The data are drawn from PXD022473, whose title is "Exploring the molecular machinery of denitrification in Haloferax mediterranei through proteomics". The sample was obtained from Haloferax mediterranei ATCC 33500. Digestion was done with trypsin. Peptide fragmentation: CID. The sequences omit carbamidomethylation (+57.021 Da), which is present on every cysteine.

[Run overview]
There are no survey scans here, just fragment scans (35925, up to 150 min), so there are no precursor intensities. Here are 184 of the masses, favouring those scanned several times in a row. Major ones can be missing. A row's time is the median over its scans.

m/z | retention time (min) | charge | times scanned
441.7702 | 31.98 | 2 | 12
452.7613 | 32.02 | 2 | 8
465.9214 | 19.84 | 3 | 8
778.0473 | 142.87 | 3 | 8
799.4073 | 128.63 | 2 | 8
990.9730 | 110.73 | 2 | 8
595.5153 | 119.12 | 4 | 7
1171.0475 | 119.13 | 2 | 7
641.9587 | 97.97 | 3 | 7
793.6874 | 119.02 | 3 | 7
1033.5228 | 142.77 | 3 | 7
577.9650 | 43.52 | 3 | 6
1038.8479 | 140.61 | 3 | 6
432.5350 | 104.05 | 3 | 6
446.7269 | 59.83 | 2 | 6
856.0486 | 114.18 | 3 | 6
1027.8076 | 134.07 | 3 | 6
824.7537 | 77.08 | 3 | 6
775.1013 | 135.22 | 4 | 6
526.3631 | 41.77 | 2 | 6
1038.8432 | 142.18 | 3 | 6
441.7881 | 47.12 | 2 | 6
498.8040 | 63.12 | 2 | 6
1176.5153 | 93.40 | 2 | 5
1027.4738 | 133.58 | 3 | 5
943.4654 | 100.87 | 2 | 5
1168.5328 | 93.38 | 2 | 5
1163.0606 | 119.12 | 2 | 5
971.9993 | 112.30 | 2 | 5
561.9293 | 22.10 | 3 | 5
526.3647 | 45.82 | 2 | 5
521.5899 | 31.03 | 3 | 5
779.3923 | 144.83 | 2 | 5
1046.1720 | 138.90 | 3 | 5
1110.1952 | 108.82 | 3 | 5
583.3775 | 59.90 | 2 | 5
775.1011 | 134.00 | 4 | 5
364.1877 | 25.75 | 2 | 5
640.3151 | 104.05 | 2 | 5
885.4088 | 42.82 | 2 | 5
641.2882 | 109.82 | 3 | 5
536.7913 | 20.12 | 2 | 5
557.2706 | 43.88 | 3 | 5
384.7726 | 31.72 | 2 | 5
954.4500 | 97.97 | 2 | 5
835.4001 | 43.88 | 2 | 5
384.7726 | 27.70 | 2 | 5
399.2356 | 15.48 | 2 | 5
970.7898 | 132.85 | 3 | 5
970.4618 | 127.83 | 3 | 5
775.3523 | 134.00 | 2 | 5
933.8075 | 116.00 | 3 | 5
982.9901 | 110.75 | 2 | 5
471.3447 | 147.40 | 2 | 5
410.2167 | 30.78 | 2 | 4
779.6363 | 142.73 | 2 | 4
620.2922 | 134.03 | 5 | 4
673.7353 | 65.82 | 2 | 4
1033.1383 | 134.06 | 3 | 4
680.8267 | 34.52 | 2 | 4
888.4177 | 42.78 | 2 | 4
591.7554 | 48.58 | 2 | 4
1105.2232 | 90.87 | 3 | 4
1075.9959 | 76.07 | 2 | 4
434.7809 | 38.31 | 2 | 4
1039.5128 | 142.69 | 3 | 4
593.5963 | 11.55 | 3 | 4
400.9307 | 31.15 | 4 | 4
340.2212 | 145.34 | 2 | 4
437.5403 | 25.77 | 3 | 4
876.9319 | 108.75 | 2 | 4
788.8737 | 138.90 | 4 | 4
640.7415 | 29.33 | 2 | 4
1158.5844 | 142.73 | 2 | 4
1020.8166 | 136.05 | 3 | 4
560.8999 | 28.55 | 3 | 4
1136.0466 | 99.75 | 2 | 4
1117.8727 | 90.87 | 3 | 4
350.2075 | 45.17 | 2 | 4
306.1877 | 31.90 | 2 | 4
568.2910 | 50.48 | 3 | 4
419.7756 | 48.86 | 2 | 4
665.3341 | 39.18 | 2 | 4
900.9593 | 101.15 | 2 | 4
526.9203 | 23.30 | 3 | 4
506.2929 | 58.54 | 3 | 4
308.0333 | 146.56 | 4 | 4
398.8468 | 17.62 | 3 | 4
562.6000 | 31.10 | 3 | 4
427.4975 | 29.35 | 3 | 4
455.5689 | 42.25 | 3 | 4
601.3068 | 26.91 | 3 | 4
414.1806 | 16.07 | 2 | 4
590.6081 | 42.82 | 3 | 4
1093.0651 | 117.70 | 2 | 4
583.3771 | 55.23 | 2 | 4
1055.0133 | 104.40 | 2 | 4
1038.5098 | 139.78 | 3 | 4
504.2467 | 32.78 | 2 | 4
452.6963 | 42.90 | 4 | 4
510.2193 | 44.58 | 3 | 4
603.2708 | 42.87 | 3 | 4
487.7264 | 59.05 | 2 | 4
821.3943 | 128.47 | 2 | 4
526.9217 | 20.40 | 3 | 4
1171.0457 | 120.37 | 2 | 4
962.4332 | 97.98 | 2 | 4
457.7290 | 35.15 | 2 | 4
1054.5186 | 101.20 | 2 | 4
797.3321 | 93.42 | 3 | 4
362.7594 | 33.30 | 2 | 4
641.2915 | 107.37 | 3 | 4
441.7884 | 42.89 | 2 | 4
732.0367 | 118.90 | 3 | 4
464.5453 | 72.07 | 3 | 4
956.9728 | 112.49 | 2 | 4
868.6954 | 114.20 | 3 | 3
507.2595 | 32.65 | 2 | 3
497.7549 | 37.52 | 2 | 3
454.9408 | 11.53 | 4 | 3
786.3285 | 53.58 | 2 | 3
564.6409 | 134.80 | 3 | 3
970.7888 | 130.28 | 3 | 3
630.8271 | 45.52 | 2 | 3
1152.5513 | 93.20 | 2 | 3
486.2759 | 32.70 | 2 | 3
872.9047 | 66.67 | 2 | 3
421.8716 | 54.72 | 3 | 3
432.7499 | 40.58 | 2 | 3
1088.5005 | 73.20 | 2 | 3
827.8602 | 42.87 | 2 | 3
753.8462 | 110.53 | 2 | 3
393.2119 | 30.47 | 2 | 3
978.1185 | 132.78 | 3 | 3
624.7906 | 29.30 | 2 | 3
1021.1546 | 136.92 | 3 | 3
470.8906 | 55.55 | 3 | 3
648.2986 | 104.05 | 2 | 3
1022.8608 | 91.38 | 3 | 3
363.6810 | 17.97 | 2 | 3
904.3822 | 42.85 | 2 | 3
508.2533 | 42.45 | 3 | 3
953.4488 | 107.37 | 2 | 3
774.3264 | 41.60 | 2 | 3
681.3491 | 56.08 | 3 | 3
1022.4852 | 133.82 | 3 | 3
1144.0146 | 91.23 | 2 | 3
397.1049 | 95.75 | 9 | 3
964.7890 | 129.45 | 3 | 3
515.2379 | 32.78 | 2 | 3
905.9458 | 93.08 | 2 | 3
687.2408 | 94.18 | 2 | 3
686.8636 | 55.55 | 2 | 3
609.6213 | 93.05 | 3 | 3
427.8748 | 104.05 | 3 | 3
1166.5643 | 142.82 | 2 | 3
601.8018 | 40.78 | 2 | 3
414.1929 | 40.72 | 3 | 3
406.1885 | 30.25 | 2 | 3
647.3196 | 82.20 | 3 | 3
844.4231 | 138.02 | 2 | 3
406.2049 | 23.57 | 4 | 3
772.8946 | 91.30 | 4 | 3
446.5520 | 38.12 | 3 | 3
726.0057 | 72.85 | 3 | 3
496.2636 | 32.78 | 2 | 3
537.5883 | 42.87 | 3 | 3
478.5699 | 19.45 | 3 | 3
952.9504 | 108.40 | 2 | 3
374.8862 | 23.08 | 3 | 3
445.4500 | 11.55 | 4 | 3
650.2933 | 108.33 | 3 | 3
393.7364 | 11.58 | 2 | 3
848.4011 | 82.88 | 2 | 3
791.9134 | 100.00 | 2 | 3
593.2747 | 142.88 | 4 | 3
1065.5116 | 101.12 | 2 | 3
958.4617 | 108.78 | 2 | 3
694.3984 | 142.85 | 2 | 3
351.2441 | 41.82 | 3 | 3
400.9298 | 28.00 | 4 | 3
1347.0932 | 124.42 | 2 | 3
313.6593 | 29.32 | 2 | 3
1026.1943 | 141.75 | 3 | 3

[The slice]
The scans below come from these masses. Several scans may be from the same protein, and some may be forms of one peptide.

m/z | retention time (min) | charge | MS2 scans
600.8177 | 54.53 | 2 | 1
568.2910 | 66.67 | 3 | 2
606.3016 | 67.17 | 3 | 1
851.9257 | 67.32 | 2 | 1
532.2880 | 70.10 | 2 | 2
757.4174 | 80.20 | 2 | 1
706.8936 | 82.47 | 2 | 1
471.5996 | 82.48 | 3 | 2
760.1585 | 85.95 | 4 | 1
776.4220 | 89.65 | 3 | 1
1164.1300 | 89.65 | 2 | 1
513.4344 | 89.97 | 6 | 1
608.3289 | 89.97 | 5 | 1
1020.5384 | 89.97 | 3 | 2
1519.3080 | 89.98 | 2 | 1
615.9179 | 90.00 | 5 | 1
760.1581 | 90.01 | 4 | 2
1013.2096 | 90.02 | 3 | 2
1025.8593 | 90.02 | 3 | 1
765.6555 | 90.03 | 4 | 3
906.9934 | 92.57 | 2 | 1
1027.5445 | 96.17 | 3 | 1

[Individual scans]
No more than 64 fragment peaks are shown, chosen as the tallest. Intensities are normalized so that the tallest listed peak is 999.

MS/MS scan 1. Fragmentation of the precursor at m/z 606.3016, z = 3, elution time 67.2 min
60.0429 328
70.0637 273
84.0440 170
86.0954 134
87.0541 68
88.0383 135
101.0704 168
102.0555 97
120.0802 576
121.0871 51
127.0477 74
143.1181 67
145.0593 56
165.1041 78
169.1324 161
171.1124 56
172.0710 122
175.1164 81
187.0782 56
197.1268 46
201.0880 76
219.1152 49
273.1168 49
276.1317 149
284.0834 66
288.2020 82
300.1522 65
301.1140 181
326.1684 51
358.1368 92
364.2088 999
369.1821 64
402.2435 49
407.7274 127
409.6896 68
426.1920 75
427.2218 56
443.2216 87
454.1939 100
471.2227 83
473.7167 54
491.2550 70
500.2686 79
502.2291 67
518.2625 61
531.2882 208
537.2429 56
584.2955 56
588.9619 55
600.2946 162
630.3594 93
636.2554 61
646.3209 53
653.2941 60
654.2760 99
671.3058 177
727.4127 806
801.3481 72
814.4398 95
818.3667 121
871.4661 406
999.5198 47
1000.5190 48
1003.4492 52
Top candidate: NGEGIEAFQGSPVENLR
P(correct): 99%
Protein: C4-dicarboxylate ABC transporter substrate-binding protein (imp, I3R8S8)
Assigned peaks: 175.1164 is y1, 288.2020 is y2, 402.2435 is y3, 531.2882 is y4, 630.3594 is y5, 727.4127 is y6, 364.2088 is y6++, 814.4398 is y7, 407.7274 is y7++, 871.4661 is y8, 999.5198 is y9, 500.2686 is y9++, 172.0710 is b2, 301.1140 is b3, 358.1368 is b4, 471.2227 is b5, 671.3058 is b7, 818.3667 is b8, 1003.4492 is b10, 427.2218 is y8-H2O++, 491.2550 is y9-H2O++, 284.0834 is b3-NH3, 454.1939 is b5-NH3, 653.2941 is b7-H2O, 654.2760 is b7-NH3, 801.3481 is b8-NH3, 87.0541 is a1, 273.1168 is a3, 443.2216 is a5, 600.2946 is precursor-H2O+++, 143.1181 is internal-GI-CO, 145.0593 is internal-GS, 169.1324 is internal-PV-CO, 171.1124 is internal-GI, 197.1268 is internal-PV, 201.0880 is internal-EA, 219.1152 is internal-AF, 326.1684 is internal-PVE, 70.0637 is imm(P), 84.0440 is imm(E-H2O), 86.0954 is imm(L/I), 101.0704 is imm(Q), 102.0555 is imm(E), 120.0802 is imm(F), 1000.5190 is y9 iso1

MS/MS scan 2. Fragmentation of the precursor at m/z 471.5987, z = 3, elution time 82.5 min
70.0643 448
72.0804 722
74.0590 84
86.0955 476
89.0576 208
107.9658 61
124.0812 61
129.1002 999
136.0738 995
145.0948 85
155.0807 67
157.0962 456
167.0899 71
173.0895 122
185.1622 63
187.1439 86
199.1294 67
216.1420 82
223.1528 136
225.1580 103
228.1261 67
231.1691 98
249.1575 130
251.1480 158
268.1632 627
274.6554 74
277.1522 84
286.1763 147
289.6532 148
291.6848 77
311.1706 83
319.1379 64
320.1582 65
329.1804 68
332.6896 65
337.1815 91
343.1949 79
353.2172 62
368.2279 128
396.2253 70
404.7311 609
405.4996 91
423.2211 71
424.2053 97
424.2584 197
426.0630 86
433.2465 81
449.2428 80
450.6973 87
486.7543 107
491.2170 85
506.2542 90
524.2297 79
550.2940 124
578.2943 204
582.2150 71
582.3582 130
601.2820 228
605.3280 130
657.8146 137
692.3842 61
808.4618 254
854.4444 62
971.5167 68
Top candidate: GVATLYPETIHIV
P(correct): 99%
Protein: C4-dicarboxylate ABC transporter substrate-binding protein (imp, I3R8S8)
Assigned peaks: 231.1691 is y2, 368.2279 is y3, 582.3582 is y5, 291.6848 is y5++, 808.4618 is y7, 404.7311 is y7++, 971.5167 is y8, 157.0962 is b2, 329.1804 is b4, 605.3280 is b6, 311.1706 is b4-H2O, 424.2584 is b5-H2O, 129.1002 is a2, 145.0948 is internal-AT-CO, 155.0807 is internal-AT-H2O, 173.0895 is internal-AT, 223.1528 is internal-IH-CO, 249.1575 is internal-LY-CO, 251.1480 is internal-IH, 268.1632 is internal-ATL-H2O, 277.1522 is internal-LY, 286.1763 is internal-ATL, 578.2943 is internal-PETIH, 70.0643 is imm(P), 72.0804 is imm(V), 74.0590 is imm(T), 86.0955 is imm(L/I), 136.0738 is imm(Y)

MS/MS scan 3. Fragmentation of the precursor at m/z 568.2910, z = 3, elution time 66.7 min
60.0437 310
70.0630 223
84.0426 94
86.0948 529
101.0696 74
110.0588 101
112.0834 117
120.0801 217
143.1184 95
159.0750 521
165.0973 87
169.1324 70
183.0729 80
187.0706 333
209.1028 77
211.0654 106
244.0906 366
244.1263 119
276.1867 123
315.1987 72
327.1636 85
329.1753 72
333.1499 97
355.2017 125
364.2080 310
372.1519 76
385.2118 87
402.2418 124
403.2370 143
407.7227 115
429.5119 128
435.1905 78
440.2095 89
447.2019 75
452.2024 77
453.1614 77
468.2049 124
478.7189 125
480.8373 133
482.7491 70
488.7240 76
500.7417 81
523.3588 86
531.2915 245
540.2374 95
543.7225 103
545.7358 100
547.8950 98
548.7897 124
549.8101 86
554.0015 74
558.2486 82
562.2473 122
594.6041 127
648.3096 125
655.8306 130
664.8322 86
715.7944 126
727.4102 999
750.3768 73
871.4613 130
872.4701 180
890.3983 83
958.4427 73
Compared with scan 1, this peptide measures about 114.03 Da lighter. Recurring here: that scan's y3, y4, y6, y6++, y7++ and y8.
Top candidate: GEGIEAFQGSPVENLR
P(correct): 85%
Alternative assignments: another sequence or form, 15%
Protein: C4-dicarboxylate ABC transporter substrate-binding protein (imp, I3R8S8)
Assigned peaks: 402.2418 is y3, 531.2915 is y4, 727.4102 is y6, 364.2080 is y6++, 407.7227 is y7++, 871.4613 is y8, 187.0706 is b2, 244.0906 is b3, 385.2118 is y3-NH3, 355.2017 is y6-H2O++, 664.8322 is y12-H2O++, 750.3768 is y14-NH3++, 468.2049 is b5-H2O, 159.0750 is a2, 440.2095 is internal-PVEN, 60.0437 is imm(S), 70.0630 is imm(P), 84.0426 is imm(E-H2O), 86.0948 is imm(L/I), 101.0696 is imm(Q), 120.0801 is imm(F)

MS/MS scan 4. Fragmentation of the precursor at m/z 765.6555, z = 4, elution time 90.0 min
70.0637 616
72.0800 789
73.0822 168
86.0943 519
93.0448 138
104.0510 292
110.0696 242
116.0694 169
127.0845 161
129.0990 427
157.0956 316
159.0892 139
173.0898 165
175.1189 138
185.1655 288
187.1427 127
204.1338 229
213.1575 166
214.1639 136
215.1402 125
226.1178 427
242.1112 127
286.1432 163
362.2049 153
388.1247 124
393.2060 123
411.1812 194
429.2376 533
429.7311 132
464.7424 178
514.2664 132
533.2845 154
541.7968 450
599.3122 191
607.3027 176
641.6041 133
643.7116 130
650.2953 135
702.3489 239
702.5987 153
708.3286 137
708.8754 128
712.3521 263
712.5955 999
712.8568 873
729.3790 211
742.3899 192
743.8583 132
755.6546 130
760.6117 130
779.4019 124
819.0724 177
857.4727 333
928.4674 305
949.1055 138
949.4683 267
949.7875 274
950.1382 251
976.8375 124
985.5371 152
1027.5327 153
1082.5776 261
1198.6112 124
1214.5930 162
Top candidate: unidentified

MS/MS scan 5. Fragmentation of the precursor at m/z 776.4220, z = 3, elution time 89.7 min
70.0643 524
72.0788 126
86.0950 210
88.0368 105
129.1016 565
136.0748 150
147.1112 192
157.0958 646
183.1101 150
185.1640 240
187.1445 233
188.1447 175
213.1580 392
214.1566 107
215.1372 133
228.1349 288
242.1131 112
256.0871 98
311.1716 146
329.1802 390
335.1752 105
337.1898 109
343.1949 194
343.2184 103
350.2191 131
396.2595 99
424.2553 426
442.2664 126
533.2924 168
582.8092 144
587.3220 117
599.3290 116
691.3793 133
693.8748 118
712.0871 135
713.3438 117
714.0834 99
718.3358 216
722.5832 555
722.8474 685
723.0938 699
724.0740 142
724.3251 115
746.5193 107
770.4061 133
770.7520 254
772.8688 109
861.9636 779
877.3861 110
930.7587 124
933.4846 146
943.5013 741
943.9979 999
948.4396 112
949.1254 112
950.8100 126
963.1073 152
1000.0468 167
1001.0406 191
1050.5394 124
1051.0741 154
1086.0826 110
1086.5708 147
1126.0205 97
Against scan 2, this peptide measures about 914.47 Da heavier. Recurring here: scan 2's b2 and b4. Moved by the same mass, divided by the ion's charge: that scan's y7++ to 861.9636 (y16++ here).
Top candidate: GVATLYPETIHIVTLADTGVEK
P(correct): 90%
Protein: C4-dicarboxylate ABC transporter substrate-binding protein (imp, I3R8S8)
Assigned peaks: 147.1112 is y1, 533.2924 is y5, 933.4846 is y9, 861.9636 is y16++, 943.5013 is y17++, 1000.0468 is y18++, 1086.0826 is y20++, 157.0958 is b2, 228.1349 is b3, 329.1802 is b4, 442.2664 is b5, 311.1716 is b4-H2O, 424.2553 is b5-H2O, 587.3220 is b6-H2O, 582.8092 is b11-H2O++, 129.1016 is a2, 770.4061 is precursor-H2O+++, 770.7520 is precursor-NH3+++, 185.1640 is internal-IV-CO, 187.1445 is internal-TL-CO, 213.1580 is internal-IV, 215.1372 is internal-TL, 350.2191 is internal-HIV, 691.3793 is internal-PETIHI, 70.0643 is imm(P), 72.0788 is imm(V), 86.0950 is imm(L/I), 136.0748 is imm(Y), 943.9979 is y17++ iso1

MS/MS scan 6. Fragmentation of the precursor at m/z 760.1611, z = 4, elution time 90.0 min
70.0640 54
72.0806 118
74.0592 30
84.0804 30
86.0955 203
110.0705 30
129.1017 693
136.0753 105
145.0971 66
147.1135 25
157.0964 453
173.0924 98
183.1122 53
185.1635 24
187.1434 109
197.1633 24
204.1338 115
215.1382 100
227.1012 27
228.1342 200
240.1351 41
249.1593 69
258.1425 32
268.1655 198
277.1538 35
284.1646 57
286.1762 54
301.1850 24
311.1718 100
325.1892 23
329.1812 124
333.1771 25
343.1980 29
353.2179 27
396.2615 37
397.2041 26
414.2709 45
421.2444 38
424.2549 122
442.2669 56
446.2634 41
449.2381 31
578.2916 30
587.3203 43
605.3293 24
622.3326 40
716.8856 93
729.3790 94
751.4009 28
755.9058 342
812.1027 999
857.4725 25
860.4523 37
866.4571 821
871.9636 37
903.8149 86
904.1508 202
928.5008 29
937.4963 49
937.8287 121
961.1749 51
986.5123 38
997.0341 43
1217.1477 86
Compared with scan 5, the neutral mass is about 710.37 Da heavier. The peaks in common include scan 5's b2, b3, b4, b5 and y1. Moved by the same mass, divided by the ion's charge: that scan's y16++ to 1217.1477 (y23++ here).
Top candidate: GVATLYPETIHIVTLADTGVEKPADLEGK
P(correct): 99%
Protein: C4-dicarboxylate ABC transporter substrate-binding protein (imp, I3R8S8)
Assigned peaks: 147.1135 is y1, 74.0592 is y1++, 204.1338 is y2, 333.1771 is y3, 446.2634 is y4, 729.3790 is y7, 857.4725 is y8, 986.5123 is y9, 622.3326 is y12++, 871.9636 is y17++, 928.5008 is y18++, 997.0341 is y19++, 1217.1477 is y23++, 903.8149 is y25+++, 937.4963 is y26+++, 961.1749 is y27+++, 157.0964 is b2, 228.1342 is b3, 329.1812 is b4, 442.2669 is b5, 605.3293 is b6, 311.1718 is b4-H2O, 424.2549 is b5-H2O, 587.3203 is b6-H2O, 129.1017 is a2, 301.1850 is a4, 414.2709 is a5, 755.9058 is precursor-NH3++++, 145.0971 is internal-AT-CO, 173.0924 is internal-AT, 187.1434 is internal-TL-CO, 215.1382 is internal-TL, 227.1012 is internal-PE, 240.1351 is internal-EK-H2O, 249.1593 is internal-LY-CO, 258.1425 is internal-EK, 268.1655 is internal-ATL-H2O, 277.1538 is internal-LY, 286.1762 is internal-ATL, 449.2381 is internal-ATLY, 578.2916 is internal-PETIH, 70.0640 is imm(P), 72.0806 is imm(V), 84.0804 is imm(K-NH3), 86.0955 is imm(L/I), 110.0705 is imm(H), 136.0753 is imm(Y), 904.1508 is y25+++ iso1, 937.8287 is y26+++ iso1

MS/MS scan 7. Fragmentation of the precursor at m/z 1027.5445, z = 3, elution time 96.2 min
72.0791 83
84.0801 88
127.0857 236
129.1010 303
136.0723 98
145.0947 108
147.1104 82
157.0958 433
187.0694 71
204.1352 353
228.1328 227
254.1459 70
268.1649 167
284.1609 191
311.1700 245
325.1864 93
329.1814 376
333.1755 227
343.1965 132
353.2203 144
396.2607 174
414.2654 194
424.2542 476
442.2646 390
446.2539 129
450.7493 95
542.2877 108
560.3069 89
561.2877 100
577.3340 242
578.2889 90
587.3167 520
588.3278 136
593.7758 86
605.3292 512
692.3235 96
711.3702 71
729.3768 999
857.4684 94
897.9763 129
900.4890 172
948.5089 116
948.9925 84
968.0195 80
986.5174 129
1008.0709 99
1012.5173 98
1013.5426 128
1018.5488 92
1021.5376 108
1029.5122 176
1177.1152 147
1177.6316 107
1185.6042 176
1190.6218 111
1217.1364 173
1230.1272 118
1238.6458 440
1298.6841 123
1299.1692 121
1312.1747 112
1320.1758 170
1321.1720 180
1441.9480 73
Against scan 6, the neutral mass is about 43.00 Da heavier. The peaks in common include that scan's b4, b5, b6, y1, y2, y3, y4 and y7. Moved by the same mass, divided by the ion's charge: scan 6's y8 to 900.4890, y9 to 1029.5122, y19++ to 1018.5488, y23++ to 1238.6458.
Top candidate: GVATLYPETIHIVTLADTGVEK[+43.0058]PADLEGK
P(correct): 80%
Alternative assignments: another sequence or form, 20%
Protein: C4-dicarboxylate ABC transporter substrate-binding protein (imp, I3R8S8), if the peptide is right
Assigned peaks: 147.1104 is y1, 204.1352 is y2, 333.1755 is y3, 446.2539 is y4, 561.2877 is y5, 729.3768 is y7, 900.4890 is y8, 450.7493 is y8++, 1029.5122 is y9, 1185.6042 is y11, 1018.5488 is y19++, 1238.6458 is y23++, 1320.1758 is y24++, 157.0958 is b2, 228.1328 is b3, 329.1814 is b4, 442.2646 is b5, 605.3292 is b6, 897.9763 is b17++, 948.5089 is b18++, 711.3702 is y7-H2O, 1230.1272 is y23-NH3++, 311.1700 is b4-H2O, 424.2542 is b5-H2O, 587.3167 is b6-H2O, 968.0195 is b19-H2O++, 129.1010 is a2, 577.3340 is a6, 1021.5376 is precursor-H2O+++, 187.0694 is internal-AD, 578.2889 is internal-PETIH, 72.0791 is imm(V), 84.0801 is imm(K-NH3)

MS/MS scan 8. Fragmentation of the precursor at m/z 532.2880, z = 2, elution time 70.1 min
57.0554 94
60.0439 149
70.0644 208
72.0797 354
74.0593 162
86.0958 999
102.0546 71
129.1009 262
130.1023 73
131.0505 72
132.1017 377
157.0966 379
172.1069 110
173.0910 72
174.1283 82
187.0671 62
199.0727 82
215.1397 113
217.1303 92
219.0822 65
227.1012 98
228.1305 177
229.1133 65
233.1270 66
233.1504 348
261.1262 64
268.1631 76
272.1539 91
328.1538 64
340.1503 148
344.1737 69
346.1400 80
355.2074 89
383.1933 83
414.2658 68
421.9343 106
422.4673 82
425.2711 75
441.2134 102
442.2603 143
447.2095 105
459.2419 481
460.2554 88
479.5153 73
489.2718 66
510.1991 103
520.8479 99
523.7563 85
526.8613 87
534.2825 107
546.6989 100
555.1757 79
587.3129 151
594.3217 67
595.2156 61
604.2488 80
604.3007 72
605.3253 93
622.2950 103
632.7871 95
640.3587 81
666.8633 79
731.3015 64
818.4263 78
Relative to scan 2, this peptide measures about 349.21 Da lighter. Shared peaks include scan 2's b2 and b6. Shifted by that mass: scan 2's y5 to 233.1504 (y2 here), y7 to 459.2419 (y4 here), y8 to 622.2950 (y5 here).
Top candidate: GVATLYPETI
P(correct): 99%
Protein: C4-dicarboxylate ABC transporter substrate-binding protein (imp, I3R8S8)
Assigned peaks: 132.1017 is y1, 233.1504 is y2, 459.2419 is y4, 622.2950 is y5, 157.0966 is b2, 228.1305 is b3, 442.2603 is b5, 605.3253 is b6, 215.1397 is y2-H2O, 344.1737 is y3-H2O, 604.3007 is y5-H2O, 818.4263 is y7-H2O, 587.3129 is b6-H2O, 129.1009 is a2, 414.2658 is a5, 173.0910 is internal-AT, 227.1012 is internal-PE, 70.0644 is imm(P), 72.0797 is imm(V), 74.0593 is imm(T), 86.0958 is imm(L/I), 102.0546 is imm(E), 130.1023 is a2 iso1

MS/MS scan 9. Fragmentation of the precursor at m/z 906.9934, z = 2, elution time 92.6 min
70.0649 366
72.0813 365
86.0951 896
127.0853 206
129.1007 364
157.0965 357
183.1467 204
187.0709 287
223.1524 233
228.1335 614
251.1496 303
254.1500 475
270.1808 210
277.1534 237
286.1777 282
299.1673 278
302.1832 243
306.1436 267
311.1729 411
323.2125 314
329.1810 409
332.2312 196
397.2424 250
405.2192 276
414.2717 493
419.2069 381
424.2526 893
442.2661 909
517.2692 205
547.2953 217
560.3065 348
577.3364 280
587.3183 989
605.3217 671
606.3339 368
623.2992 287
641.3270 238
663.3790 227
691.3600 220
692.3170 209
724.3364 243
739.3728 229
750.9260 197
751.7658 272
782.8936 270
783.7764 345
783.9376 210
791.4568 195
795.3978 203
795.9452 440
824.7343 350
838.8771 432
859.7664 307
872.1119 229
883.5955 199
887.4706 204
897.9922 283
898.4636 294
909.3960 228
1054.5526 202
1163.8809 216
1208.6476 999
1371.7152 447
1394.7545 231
Against scan 2, this peptide measures about 400.20 Da heavier. Shared peaks include that scan's b2, b4 and b6. Shifted by that mass: that scan's y7 to 1208.6476 (y11 here), y8 to 1371.7152 (y12 here).
Top candidate: GVATLYPETIHIVTLAD
P(correct): 90%
Protein: C4-dicarboxylate ABC transporter substrate-binding protein (imp, I3R8S8)
Assigned peaks: 419.2069 is y4, 1208.6476 is y11, 1371.7152 is y12, 157.0965 is b2, 228.1335 is b3, 329.1810 is b4, 442.2661 is b5, 605.3217 is b6, 1394.7545 is b13, 187.0709 is y2-H2O, 547.2953 is y10-H2O++, 311.1729 is b4-H2O, 424.2526 is b5-H2O, 587.3183 is b6-H2O, 795.9452 is b15-H2O++, 129.1007 is a2, 414.2717 is a5, 577.3364 is a6, 897.9922 is precursor-H2O++, 898.4636 is precursor-NH3++, 223.1524 is internal-IH-CO, 251.1496 is internal-IH, 277.1534 is internal-LY, 286.1777 is internal-ATL, 70.0649 is imm(P), 72.0813 is imm(V), 86.0951 is imm(L/I)

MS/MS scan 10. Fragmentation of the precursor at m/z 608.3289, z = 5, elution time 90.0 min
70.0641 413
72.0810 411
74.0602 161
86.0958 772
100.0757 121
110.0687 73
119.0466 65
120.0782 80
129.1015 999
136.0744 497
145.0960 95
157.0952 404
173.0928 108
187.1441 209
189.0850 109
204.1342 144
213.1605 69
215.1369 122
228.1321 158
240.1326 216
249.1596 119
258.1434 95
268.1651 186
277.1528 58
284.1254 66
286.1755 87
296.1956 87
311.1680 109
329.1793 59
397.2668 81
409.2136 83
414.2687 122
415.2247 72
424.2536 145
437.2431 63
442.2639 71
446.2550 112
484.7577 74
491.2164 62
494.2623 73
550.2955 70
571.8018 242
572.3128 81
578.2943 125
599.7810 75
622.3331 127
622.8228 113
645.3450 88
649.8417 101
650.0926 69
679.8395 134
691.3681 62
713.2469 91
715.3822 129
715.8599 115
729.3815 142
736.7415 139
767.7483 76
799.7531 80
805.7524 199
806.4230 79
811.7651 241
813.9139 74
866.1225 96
The same neutral mass as scan 6, at another charge and at about the same time. Recurring here: scan 6's b3, b4, b5, y1++, y2, y4, y7 and y12++.
Top candidate: GVATLYPETIHIVTLADTGVEKPADLEGK
P(correct): 90%
Protein: C4-dicarboxylate ABC transporter substrate-binding protein (imp, I3R8S8)
Assigned peaks: 74.0602 is y1++, 204.1342 is y2, 446.2550 is y4, 729.3815 is y7, 571.8018 is y11++, 622.3331 is y12++, 415.2247 is y12+++, 679.8395 is y13++, 811.7651 is y23+++, 866.1225 is y24+++, 157.0952 is b2, 228.1321 is b3, 329.1793 is b4, 442.2639 is b5, 484.7577 is y9-H2O++, 813.9139 is y16-NH3++, 311.1680 is b4-H2O, 424.2536 is b5-H2O, 129.1015 is a2, 414.2687 is a5, 145.0960 is internal-AT-CO, 173.0928 is internal-AT, 187.1441 is internal-TL-CO, 213.1605 is internal-IV, 215.1369 is internal-TL, 240.1326 is internal-EK-H2O, 249.1596 is internal-LY-CO, 258.1434 is internal-EK, 268.1651 is internal-ATL-H2O, 277.1528 is internal-LY, 284.1254 is internal-PAD, 286.1755 is internal-ATL, 578.2943 is internal-PETIH, 70.0641 is imm(P), 72.0810 is imm(V), 86.0958 is imm(L/I), 110.0687 is imm(H), 136.0744 is imm(Y)

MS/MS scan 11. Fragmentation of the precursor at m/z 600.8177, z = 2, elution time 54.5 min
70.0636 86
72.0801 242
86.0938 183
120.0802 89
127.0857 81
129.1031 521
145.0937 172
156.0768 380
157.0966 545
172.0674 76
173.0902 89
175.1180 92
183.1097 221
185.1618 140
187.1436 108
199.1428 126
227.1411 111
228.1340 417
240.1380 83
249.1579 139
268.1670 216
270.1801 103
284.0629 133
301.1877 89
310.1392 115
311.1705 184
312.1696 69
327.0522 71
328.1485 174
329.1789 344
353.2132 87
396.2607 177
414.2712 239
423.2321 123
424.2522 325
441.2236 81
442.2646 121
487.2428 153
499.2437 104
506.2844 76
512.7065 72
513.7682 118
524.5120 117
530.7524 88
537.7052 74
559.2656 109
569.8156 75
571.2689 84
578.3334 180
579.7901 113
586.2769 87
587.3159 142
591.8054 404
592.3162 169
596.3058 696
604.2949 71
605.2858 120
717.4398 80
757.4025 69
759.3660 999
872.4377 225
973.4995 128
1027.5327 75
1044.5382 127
Compared with scan 8, the neutral mass is about 137.06 Da heavier. Recurring here: that scan's b2, b3 and b5. Moved by the same mass: scan 8's y4 to 596.3058 (y5 here), y5 to 759.3660 (y6 here).
Top candidate: GVATLYPETIH
P(correct): 99%
Protein: C4-dicarboxylate ABC transporter substrate-binding protein (imp, I3R8S8)
Assigned peaks: 156.0768 is y1, 499.2437 is y4, 596.3058 is y5, 759.3660 is y6, 872.4377 is y7, 973.4995 is y8, 1044.5382 is y9, 157.0966 is b2, 228.1340 is b3, 329.1789 is b4, 442.2646 is b5, 513.7682 is y9-H2O++, 311.1705 is b4-H2O, 424.2522 is b5-H2O, 587.3159 is b6-H2O, 1027.5327 is b10-H2O, 129.1031 is a2, 301.1877 is a4, 414.2712 is a5, 591.8054 is precursor-H2O++, 173.0902 is internal-AT, 310.1392 is internal-PET-H2O, 328.1485 is internal-PET, 70.0636 is imm(P), 72.0801 is imm(V), 86.0938 is imm(L/I)

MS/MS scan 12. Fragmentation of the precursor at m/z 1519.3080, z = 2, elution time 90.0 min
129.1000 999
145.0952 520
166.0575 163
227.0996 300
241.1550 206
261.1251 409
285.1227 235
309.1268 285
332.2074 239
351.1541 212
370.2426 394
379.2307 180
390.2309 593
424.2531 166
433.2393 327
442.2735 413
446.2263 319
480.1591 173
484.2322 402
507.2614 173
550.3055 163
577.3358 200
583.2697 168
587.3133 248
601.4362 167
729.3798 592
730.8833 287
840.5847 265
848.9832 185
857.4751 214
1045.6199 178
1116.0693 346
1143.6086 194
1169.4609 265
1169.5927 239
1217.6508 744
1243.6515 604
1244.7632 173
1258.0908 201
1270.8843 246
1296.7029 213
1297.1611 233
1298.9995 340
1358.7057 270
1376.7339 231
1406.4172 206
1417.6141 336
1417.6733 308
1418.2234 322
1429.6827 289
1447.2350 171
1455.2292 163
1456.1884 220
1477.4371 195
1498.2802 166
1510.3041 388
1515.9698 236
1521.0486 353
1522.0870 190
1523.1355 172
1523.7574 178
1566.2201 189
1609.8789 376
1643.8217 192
The same neutral mass as scan 6, at another charge and at about the same time. Shared peaks include scan 6's b5, y7 and y8.
Top candidate: GVATLYPETIHIVTLADTGVEKPADLEGK
P(correct): 90%
Protein: C4-dicarboxylate ABC transporter substrate-binding protein (imp, I3R8S8)
Assigned peaks: 729.3798 is y7, 857.4751 is y8, 1243.6515 is y12, 1358.7057 is y13, 1643.8217 is y16, 442.2735 is b5, 1296.7029 is b25++, 424.2531 is b5-H2O, 587.3133 is b6-H2O, 1376.7339 is b13-H2O, 129.1000 is a2, 1510.3041 is precursor-H2O++, 583.2697 is internal-PADLEG

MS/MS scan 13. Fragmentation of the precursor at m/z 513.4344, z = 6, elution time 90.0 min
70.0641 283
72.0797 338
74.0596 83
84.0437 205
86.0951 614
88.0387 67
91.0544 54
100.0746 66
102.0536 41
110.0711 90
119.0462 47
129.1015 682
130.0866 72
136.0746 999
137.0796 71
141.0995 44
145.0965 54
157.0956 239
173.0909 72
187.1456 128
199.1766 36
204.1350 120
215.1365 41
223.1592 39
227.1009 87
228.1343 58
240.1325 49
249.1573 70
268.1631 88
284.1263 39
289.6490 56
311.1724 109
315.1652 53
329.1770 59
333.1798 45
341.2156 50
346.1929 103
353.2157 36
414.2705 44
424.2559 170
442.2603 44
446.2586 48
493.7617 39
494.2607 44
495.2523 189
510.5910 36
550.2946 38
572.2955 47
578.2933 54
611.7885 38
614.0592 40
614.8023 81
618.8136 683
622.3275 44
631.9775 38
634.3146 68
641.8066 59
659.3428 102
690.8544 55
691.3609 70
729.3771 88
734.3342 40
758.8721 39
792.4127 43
Top candidate: GVATLYPETIHIVTLADTGVEKPADLEGK with a potassium ion in place of a proton (+37.956 Da); the site is not settled
P(correct): 40%
Alternative assignments: another sequence or form, 60%
Protein: C4-dicarboxylate ABC transporter substrate-binding protein (imp, I3R8S8), if the peptide is right
Assigned peaks: 74.0596 is y1++, 204.1350 is y2, 333.1798 is y3, 446.2586 is y4, 729.3771 is y7, 493.7617 is y9++, 622.3275 is y12++, 734.3342 is y14++, 157.0956 is b2, 228.1343 is b3, 329.1770 is b4, 442.2603 is b5, 130.0866 is y1-NH3, 315.1652 is y3-H2O, 311.1724 is b4-H2O, 424.2559 is b5-H2O, 129.1015 is a2, 414.2705 is a5, 510.5910 is precursor-NH3^6, 145.0965 is internal-AT-CO, 173.0909 is internal-AT, 215.1365 is internal-TL, 227.1009 is internal-PE, 578.2933 is internal-PETIH, 70.0641 is imm(P), 72.0797 is imm(V), 84.0437 is imm(E-H2O), 86.0951 is imm(L/I), 88.0387 is imm(D), 102.0536 is imm(E), 110.0711 is imm(H), 136.0746 is imm(Y), 137.0796 is imm(Y) iso1, 494.2607 is y9++ iso1

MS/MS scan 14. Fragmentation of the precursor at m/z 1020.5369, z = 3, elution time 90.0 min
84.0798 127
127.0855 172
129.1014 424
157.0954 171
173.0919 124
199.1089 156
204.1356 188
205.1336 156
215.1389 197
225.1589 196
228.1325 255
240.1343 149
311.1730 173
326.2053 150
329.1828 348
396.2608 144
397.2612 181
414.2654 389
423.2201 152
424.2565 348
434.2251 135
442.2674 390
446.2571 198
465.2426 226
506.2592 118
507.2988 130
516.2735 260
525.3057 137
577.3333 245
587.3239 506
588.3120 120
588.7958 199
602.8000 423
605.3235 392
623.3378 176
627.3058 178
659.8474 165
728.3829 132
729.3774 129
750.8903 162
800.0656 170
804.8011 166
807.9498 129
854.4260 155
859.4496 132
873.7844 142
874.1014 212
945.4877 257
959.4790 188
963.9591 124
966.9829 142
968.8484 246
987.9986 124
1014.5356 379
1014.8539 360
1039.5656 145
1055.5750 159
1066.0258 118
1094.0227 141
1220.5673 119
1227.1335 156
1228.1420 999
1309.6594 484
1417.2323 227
Top candidate: GVATLYPETIHIVTLADTGVEKPADLEGK with a sodium ion in place of a proton (+21.982 Da); the site is not settled
P(correct): 40%
Alternative assignments: another sequence or form, 60%
Protein: C4-dicarboxylate ABC transporter substrate-binding protein (imp, I3R8S8), if the peptide is right
Assigned peaks: 204.1356 is y2, 446.2571 is y4, 729.3774 is y7, 1228.1420 is y23++, 1309.6594 is y24++, 157.0954 is b2, 228.1325 is b3, 329.1828 is b4, 442.2674 is b5, 605.3235 is b6, 602.8000 is b11++, 959.4790 is b18++, 987.9986 is b19++, 311.1730 is b4-H2O, 424.2565 is b5-H2O, 587.3239 is b6-H2O, 129.1014 is a2, 414.2654 is a5, 577.3333 is a6, 1014.5356 is precursor-H2O+++, 1014.8539 is precursor-NH3+++, 173.0919 is internal-AT, 215.1389 is internal-TL, 84.0798 is imm(K-NH3)

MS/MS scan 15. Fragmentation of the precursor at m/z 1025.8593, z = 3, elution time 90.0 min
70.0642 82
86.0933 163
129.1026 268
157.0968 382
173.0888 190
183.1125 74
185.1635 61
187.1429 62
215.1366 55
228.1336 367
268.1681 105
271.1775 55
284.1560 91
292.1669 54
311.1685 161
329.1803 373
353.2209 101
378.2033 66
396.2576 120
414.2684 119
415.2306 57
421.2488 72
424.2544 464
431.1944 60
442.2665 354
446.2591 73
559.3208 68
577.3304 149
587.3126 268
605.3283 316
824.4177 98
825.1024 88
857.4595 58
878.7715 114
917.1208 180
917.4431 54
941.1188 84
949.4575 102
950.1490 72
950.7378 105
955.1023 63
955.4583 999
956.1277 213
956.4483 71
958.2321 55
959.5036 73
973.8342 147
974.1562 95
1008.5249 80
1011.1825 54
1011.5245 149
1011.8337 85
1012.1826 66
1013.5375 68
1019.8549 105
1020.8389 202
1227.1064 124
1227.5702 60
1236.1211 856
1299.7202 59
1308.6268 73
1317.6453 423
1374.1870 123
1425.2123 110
Top candidate: GVATLYPETIHIVTLADTGVEKPADLEGK and a calcium ion in place of two protons (+37.947 Da), position not fixed by the fragments
P(correct): 40%
Alternative assignments: another sequence or form, 60%
Protein: C4-dicarboxylate ABC transporter substrate-binding protein (imp, I3R8S8), if the peptide is right
Assigned peaks: 446.2591 is y4, 857.4595 is y8, 1236.1211 is y23++, 1317.6453 is y24++, 1374.1870 is y25++, 950.1490 is y26+++, 157.0968 is b2, 228.1336 is b3, 329.1803 is b4, 442.2665 is b5, 605.3283 is b6, 1227.1064 is y23-H2O++, 1308.6268 is y24-H2O++, 311.1685 is b4-H2O, 424.2544 is b5-H2O, 587.3126 is b6-H2O, 129.1026 is a2, 414.2684 is a5, 577.3304 is a6, 1019.8549 is precursor-H2O+++, 187.1429 is internal-TL-CO, 215.1366 is internal-TL, 378.2033 is internal-TLY, 70.0642 is imm(P)

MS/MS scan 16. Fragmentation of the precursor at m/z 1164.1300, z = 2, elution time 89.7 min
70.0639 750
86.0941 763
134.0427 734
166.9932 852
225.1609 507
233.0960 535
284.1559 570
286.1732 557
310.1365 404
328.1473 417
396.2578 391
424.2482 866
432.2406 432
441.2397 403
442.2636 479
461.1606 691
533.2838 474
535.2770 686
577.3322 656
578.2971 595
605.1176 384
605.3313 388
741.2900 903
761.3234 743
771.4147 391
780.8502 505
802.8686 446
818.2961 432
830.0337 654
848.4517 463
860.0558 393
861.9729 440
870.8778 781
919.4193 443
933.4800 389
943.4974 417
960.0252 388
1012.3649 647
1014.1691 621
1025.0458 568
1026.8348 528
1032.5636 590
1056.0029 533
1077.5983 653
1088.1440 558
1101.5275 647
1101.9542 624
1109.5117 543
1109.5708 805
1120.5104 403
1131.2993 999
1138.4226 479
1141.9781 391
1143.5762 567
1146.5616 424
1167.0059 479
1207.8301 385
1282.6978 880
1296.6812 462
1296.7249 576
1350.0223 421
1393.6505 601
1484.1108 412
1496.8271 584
Same neutral mass as scan 5, in a different charge state and at about the same time. The peaks in common include that scan's b5, y5, y9, y16++ and y17++.
Top candidate: GVATLYPETIHIVTLADTGVEK
P(correct): 70%
Alternative assignments: another sequence or form, 30%
Protein: C4-dicarboxylate ABC transporter substrate-binding protein (imp, I3R8S8), if the peptide is right
Assigned peaks: 432.2406 is y4, 533.2838 is y5, 933.4800 is y9, 1032.5636 is y10, 1282.6978 is y12, 1496.8271 is y14, 861.9729 is y16++, 943.4974 is y17++, 442.2636 is b5, 605.3313 is b6, 424.2482 is b5-H2O, 577.3322 is a6, 286.1732 is internal-ATL, 310.1365 is internal-PET-H2O, 328.1473 is internal-PET, 70.0639 is imm(P), 86.0941 is imm(L/I)

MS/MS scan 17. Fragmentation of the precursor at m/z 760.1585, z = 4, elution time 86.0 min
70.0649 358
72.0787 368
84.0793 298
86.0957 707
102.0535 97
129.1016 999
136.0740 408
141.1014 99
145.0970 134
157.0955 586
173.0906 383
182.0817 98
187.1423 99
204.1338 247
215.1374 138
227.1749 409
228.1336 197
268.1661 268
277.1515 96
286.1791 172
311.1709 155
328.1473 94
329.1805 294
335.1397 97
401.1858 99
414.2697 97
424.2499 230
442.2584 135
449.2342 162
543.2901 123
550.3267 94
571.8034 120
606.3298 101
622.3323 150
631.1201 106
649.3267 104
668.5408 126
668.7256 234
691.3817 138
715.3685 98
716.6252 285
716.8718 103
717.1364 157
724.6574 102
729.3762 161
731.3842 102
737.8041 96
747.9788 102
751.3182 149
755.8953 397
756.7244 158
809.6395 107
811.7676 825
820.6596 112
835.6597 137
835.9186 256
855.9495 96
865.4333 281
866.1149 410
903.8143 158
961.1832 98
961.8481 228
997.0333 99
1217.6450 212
The same neutral mass as scan 10, at another charge, but 4 min earlier. Recurring here: that scan's b4, b5, y2, y7, y11++, y12++, y23+++ and y24+++.
Top candidate: GVATLYPETIHIVTLADTGVEKPADLEGK
P(correct): 90%
Protein: C4-dicarboxylate ABC transporter substrate-binding protein (imp, I3R8S8)
Assigned peaks: 204.1338 is y2, 729.3762 is y7, 543.2901 is y10++, 571.8034 is y11++, 622.3323 is y12++, 715.3685 is y14++, 997.0333 is y19++, 811.7676 is y23+++, 866.1149 is y24+++, 903.8143 is y25+++, 961.1832 is y27+++, 157.0955 is b2, 228.1336 is b3, 329.1805 is b4, 442.2584 is b5, 311.1709 is b4-H2O, 424.2499 is b5-H2O, 129.1016 is a2, 414.2697 is a5, 755.8953 is precursor-NH3++++, 145.0970 is internal-AT-CO, 173.0906 is internal-AT, 187.1423 is internal-TL-CO, 215.1374 is internal-TL, 277.1515 is internal-LY, 328.1473 is internal-PET, 70.0649 is imm(P), 72.0787 is imm(V), 84.0793 is imm(K-NH3), 86.0957 is imm(L/I), 102.0535 is imm(E), 136.0740 is imm(Y)

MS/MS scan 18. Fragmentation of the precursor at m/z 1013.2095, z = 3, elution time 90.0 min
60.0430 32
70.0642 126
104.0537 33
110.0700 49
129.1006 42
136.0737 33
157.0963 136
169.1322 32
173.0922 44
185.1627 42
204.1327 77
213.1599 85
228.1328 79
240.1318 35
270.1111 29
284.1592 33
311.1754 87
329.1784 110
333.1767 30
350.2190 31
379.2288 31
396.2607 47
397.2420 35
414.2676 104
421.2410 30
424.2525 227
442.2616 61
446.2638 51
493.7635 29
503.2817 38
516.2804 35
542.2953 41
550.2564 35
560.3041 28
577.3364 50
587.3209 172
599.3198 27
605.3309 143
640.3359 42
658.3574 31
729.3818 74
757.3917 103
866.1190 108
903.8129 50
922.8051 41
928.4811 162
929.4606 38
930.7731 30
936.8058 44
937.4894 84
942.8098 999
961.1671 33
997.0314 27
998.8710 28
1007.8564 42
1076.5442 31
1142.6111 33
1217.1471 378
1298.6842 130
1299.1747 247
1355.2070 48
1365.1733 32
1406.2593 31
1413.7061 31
Same neutral mass as scan 10, in a different charge state and at about the same time. Recurring here: scan 10's b2, b3, b4, b5, y2, y4 and y7.
Top candidate: GVATLYPETIHIVTLADTGVEKPADLEGK
P(correct): 90%
Protein: C4-dicarboxylate ABC transporter substrate-binding protein (imp, I3R8S8)
Assigned peaks: 204.1327 is y2, 333.1767 is y3, 446.2638 is y4, 729.3818 is y7, 493.7635 is y9++, 1142.6111 is y11, 997.0314 is y19++, 1217.1471 is y23++, 1298.6842 is y24++, 1355.2070 is y25++, 157.0963 is b2, 228.1328 is b3, 329.1784 is b4, 442.2616 is b5, 605.3309 is b6, 311.1754 is b4-H2O, 424.2525 is b5-H2O, 587.3209 is b6-H2O, 129.1006 is a2, 414.2676 is a5, 577.3364 is a6, 173.0922 is internal-AT, 185.1627 is internal-IV-CO, 213.1599 is internal-IV, 350.2190 is internal-HIV, 70.0642 is imm(P), 110.0700 is imm(H), 136.0737 is imm(Y), 1299.1747 is y24++ iso1

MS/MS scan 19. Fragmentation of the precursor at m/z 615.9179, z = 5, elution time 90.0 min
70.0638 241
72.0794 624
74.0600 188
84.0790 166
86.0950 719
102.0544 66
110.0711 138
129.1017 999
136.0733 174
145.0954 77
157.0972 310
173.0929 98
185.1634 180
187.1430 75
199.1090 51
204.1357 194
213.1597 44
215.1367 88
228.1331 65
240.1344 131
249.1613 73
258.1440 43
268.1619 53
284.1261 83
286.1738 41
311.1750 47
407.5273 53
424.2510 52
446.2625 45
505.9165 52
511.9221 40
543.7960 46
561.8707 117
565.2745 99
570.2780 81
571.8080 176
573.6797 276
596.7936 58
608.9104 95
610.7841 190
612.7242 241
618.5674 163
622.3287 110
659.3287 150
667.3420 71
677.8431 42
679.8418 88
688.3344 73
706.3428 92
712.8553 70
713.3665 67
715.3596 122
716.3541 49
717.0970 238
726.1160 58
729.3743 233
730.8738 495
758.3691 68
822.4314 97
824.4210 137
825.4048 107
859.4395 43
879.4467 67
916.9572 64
Top candidate: GVATLYPETIHIVTLADTGVEKPADLEGK + a calcium ion in place of two protons (+37.947 Da) (site open)
P(correct): 40%
Alternative assignments: another sequence or form, 60%
Protein: C4-dicarboxylate ABC transporter substrate-binding protein (imp, I3R8S8), if the peptide is right
Assigned peaks: 74.0600 is y1++, 204.1357 is y2, 446.2625 is y4, 729.3743 is y7, 571.8080 is y11++, 622.3287 is y12++, 679.8418 is y13++, 715.3596 is y14++, 822.4314 is y16++, 824.4210 is y23+++, 157.0972 is b2, 228.1331 is b3, 610.7841 is b11++, 859.4395 is b16++, 916.9572 is b17++, 706.3428 is y14-H2O++, 311.1750 is b4-H2O, 424.2510 is b5-H2O, 758.3691 is b14-H2O++, 129.1017 is a2, 145.0954 is internal-AT-CO, 173.0929 is internal-AT, 185.1634 is internal-IV-CO, 187.1430 is internal-TL-CO, 213.1597 is internal-IV, 215.1367 is internal-TL, 240.1344 is internal-EK-H2O, 258.1440 is internal-EK, 284.1261 is internal-PAD, 286.1738 is internal-ATL, 70.0638 is imm(P), 72.0794 is imm(V), 86.0950 is imm(L/I), 102.0544 is imm(E), 110.0711 is imm(H), 136.0733 is imm(Y)

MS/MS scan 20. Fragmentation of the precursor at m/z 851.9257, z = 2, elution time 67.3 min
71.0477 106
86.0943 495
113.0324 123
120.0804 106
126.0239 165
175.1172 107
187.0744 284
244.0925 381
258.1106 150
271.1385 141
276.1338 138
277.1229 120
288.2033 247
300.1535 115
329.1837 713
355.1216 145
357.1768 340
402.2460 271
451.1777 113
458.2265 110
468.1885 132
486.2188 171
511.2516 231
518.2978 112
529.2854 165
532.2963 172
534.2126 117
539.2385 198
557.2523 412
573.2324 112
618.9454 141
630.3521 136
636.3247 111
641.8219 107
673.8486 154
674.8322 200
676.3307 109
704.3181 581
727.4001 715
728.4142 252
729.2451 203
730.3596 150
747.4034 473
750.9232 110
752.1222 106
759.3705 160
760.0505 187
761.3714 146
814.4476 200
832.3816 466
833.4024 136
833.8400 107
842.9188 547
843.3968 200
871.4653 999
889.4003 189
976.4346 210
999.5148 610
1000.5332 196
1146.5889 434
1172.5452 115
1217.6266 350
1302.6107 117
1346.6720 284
The same neutral mass as scan 3, in a different charge state. The peaks in common include scan 3's b2, b3, y3, y6 and y8.
Top candidate: GEGIEAFQGSPVENLR
P(correct): 99%
Protein: C4-dicarboxylate ABC transporter substrate-binding protein (imp, I3R8S8)
Assigned peaks: 175.1172 is y1, 288.2033 is y2, 402.2460 is y3, 630.3521 is y5, 727.4001 is y6, 814.4476 is y7, 871.4653 is y8, 999.5148 is y9, 1146.5889 is y10, 1217.6266 is y11, 1346.6720 is y12, 673.8486 is y12++, 187.0744 is b2, 244.0925 is b3, 357.1768 is b4, 486.2188 is b5, 557.2523 is b6, 704.3181 is b7, 832.3816 is b8, 889.4003 is b9, 976.4346 is b10, 1172.5452 is b12, 539.2385 is b6-H2O, 329.1837 is a4, 458.2265 is a5, 676.3307 is a7, 842.9188 is precursor-H2O++, 843.3968 is precursor-NH3++, 276.1338 is internal-FQ, 300.1535 is internal-EGI, 86.0943 is imm(L/I), 120.0804 is imm(F)

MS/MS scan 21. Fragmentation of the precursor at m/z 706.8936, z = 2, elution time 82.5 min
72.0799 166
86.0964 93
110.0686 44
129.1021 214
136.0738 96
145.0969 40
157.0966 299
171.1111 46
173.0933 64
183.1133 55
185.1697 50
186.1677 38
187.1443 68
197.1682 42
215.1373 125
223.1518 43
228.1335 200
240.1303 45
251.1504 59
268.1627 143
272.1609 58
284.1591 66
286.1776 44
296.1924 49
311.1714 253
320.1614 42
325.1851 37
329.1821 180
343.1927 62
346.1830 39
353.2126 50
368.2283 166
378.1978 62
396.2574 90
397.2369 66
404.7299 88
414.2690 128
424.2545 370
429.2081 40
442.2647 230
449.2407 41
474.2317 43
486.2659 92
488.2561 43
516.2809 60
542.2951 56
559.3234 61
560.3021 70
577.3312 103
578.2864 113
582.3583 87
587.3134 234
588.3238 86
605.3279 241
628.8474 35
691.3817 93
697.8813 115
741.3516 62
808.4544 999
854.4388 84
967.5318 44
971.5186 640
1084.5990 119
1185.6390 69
Same neutral mass as scan 2, in a different charge state and at about the same time. Recurring here: that scan's b2, b4, b6, y3, y5, y7, y7++ and y8.
Top candidate: GVATLYPETIHIV
P(correct): 99%
Protein: C4-dicarboxylate ABC transporter substrate-binding protein (imp, I3R8S8)
Assigned peaks: 368.2283 is y3, 582.3583 is y5, 808.4544 is y7, 404.7299 is y7++, 971.5186 is y8, 486.2659 is y8++, 1084.5990 is y9, 1185.6390 is y10, 628.8474 is y11++, 157.0966 is b2, 228.1335 is b3, 329.1821 is b4, 442.2647 is b5, 605.3279 is b6, 311.1714 is b4-H2O, 424.2545 is b5-H2O, 587.3134 is b6-H2O, 129.1021 is a2, 414.2690 is a5, 577.3312 is a6, 697.8813 is precursor-H2O++, 145.0969 is internal-AT-CO, 171.1111 is internal-VA, 173.0933 is internal-AT, 187.1443 is internal-TL-CO, 215.1373 is internal-TL, 251.1504 is internal-IH, 268.1627 is internal-ATL-H2O, 272.1609 is internal-VAT, 286.1776 is internal-ATL, 449.2407 is internal-ATLY, 72.0799 is imm(V), 86.0964 is imm(L/I), 110.0686 is imm(H), 136.0738 is imm(Y)

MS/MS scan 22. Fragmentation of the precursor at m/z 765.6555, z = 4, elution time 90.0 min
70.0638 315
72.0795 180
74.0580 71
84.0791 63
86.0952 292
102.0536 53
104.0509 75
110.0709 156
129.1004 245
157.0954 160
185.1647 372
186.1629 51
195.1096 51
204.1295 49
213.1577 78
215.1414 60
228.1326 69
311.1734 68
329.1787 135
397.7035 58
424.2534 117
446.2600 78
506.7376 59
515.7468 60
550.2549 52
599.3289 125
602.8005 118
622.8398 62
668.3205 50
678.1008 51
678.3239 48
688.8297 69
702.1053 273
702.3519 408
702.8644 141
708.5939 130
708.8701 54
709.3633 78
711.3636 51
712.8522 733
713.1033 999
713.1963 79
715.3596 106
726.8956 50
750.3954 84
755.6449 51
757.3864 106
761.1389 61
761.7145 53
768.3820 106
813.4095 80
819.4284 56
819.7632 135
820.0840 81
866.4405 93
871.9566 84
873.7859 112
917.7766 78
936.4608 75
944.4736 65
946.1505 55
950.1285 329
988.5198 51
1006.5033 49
Top candidate: GVATLYPETIHIVTLADTGVEKPADLEGK + a sodium ion in place of a proton (+21.982 Da) (site open)
P(correct): 40%
Alternative assignments: another sequence or form, 60%
Protein: C4-dicarboxylate ABC transporter substrate-binding protein (imp, I3R8S8), if the peptide is right
Assigned peaks: 204.1295 is y2, 446.2600 is y4, 715.3596 is y14++, 871.9566 is y17++, 157.0954 is b2, 228.1326 is b3, 329.1787 is b4, 602.8005 is b11++, 708.8701 is b13++, 711.3636 is y7-H2O, 813.4095 is y16-H2O++, 988.5198 is y19-NH3++, 311.1734 is b4-H2O, 424.2534 is b5-H2O, 750.3954 is b14-H2O++, 129.1004 is a2, 761.1389 is precursor-H2O++++, 70.0638 is imm(P), 72.0795 is imm(V), 84.0791 is imm(K-NH3), 86.0952 is imm(L/I), 102.0536 is imm(E), 110.0709 is imm(H)

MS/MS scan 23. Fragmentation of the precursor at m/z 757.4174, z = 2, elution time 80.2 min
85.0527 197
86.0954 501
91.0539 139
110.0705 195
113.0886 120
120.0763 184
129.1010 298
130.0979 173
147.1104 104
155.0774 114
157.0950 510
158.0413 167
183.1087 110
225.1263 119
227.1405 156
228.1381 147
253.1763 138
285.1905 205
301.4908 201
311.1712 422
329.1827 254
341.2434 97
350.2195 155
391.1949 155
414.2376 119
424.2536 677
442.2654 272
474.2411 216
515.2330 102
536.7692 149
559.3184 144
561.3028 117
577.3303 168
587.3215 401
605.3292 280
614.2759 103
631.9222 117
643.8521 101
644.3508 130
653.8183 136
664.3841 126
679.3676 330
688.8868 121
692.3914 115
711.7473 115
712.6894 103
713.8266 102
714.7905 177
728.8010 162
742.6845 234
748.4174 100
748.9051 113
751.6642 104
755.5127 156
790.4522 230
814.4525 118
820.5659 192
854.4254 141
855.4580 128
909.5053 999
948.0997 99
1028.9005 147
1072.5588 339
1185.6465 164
Relative to scan 2, the neutral mass is about 101.05 Da heavier. Shared peaks include that scan's b2, b4 and b6. Shifted by that mass: scan 2's y7 to 909.5053 (y8 here), y8 to 1072.5588 (y9 here).
Top candidate: GVATLYPETIHIVT
P(correct): 80%
Alternative assignments: another sequence or form, 20%
Protein: C4-dicarboxylate ABC transporter substrate-binding protein (imp, I3R8S8), if the peptide is right
Assigned peaks: 909.5053 is y8, 1072.5588 is y9, 1185.6465 is y10, 643.8521 is y11++, 679.3676 is y12++, 157.0950 is b2, 228.1381 is b3, 329.1827 is b4, 442.2654 is b5, 605.3292 is b6, 311.1712 is b4-H2O, 424.2536 is b5-H2O, 587.3215 is b6-H2O, 688.8868 is b13-H2O++, 129.1010 is a2, 577.3303 is a6, 748.4174 is precursor-H2O++, 748.9051 is precursor-NH3++, 350.2195 is internal-HIV, 86.0954 is imm(L/I), 110.0705 is imm(H), 644.3508 is y11++ iso1

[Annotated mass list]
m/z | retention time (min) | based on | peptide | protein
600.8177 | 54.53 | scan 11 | GVATLYPETIH | imp
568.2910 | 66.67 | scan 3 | GEGIEAFQGSPVENLR | imp
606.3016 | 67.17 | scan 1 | NGEGIEAFQGSPVENLR | imp
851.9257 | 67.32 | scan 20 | GEGIEAFQGSPVENLR | imp
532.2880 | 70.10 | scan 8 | GVATLYPETI | imp
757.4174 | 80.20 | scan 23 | GVATLYPETIHIVT (uncertain) | imp, if the peptide is right
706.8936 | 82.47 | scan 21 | GVATLYPETIHIV | imp
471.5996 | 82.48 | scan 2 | GVATLYPETIHIV | imp
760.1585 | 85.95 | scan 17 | GVATLYPETIHIVTLADTGVEKPADLEGK | imp
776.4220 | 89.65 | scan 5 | GVATLYPETIHIVTLADTGVEK | imp
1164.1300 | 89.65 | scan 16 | GVATLYPETIHIVTLADTGVEK (uncertain) | imp, if the peptide is right
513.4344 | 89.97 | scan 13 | GVATLYPETIHIVTLADTGVEKPADLEGK + a potassium ion in place of a proton (+37.956 Da) (site open) (only a guess) | imp, if the peptide is right
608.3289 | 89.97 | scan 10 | GVATLYPETIHIVTLADTGVEKPADLEGK | imp
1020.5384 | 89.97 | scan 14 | GVATLYPETIHIVTLADTGVEKPADLEGK and a sodium ion in place of a proton (+21.982 Da), position not fixed by the fragments (only a guess) | imp, if the peptide is right
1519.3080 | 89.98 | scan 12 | GVATLYPETIHIVTLADTGVEKPADLEGK | imp
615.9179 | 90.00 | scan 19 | GVATLYPETIHIVTLADTGVEKPADLEGK and a calcium ion in place of two protons (+37.947 Da), position not fixed by the fragments (only a guess) | imp, if the peptide is right
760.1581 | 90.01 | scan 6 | GVATLYPETIHIVTLADTGVEKPADLEGK | imp
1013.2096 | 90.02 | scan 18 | GVATLYPETIHIVTLADTGVEKPADLEGK | imp
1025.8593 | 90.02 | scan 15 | GVATLYPETIHIVTLADTGVEKPADLEGK, carrying a calcium ion in place of two protons (+37.947 Da) at an undetermined site (only a guess) | imp, if the peptide is right
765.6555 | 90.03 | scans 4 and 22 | GVATLYPETIHIVTLADTGVEKPADLEGK + a sodium ion in place of a proton (+21.982 Da) (site open) (only a guess) | imp, if the peptide is right
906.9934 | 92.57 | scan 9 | GVATLYPETIHIVTLAD | imp
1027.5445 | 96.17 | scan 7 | GVATLYPETIHIVTLADTGVEK[+43.0058]PADLEGK (uncertain) | imp, if the peptide is right

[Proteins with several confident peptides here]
- Scans 1, 2, 3, 5, 6, 8, 9, 10, 11, 12, 17, 18, 20 and 21: 8 peptides of C4-dicarboxylate ABC transporter substrate-binding protein (imp, I3R8S8). These scans cover residues 123-168 of its 336 residues. Scans 7, 13, 14, 15, 16, 19, 22 and 23 may belong here too.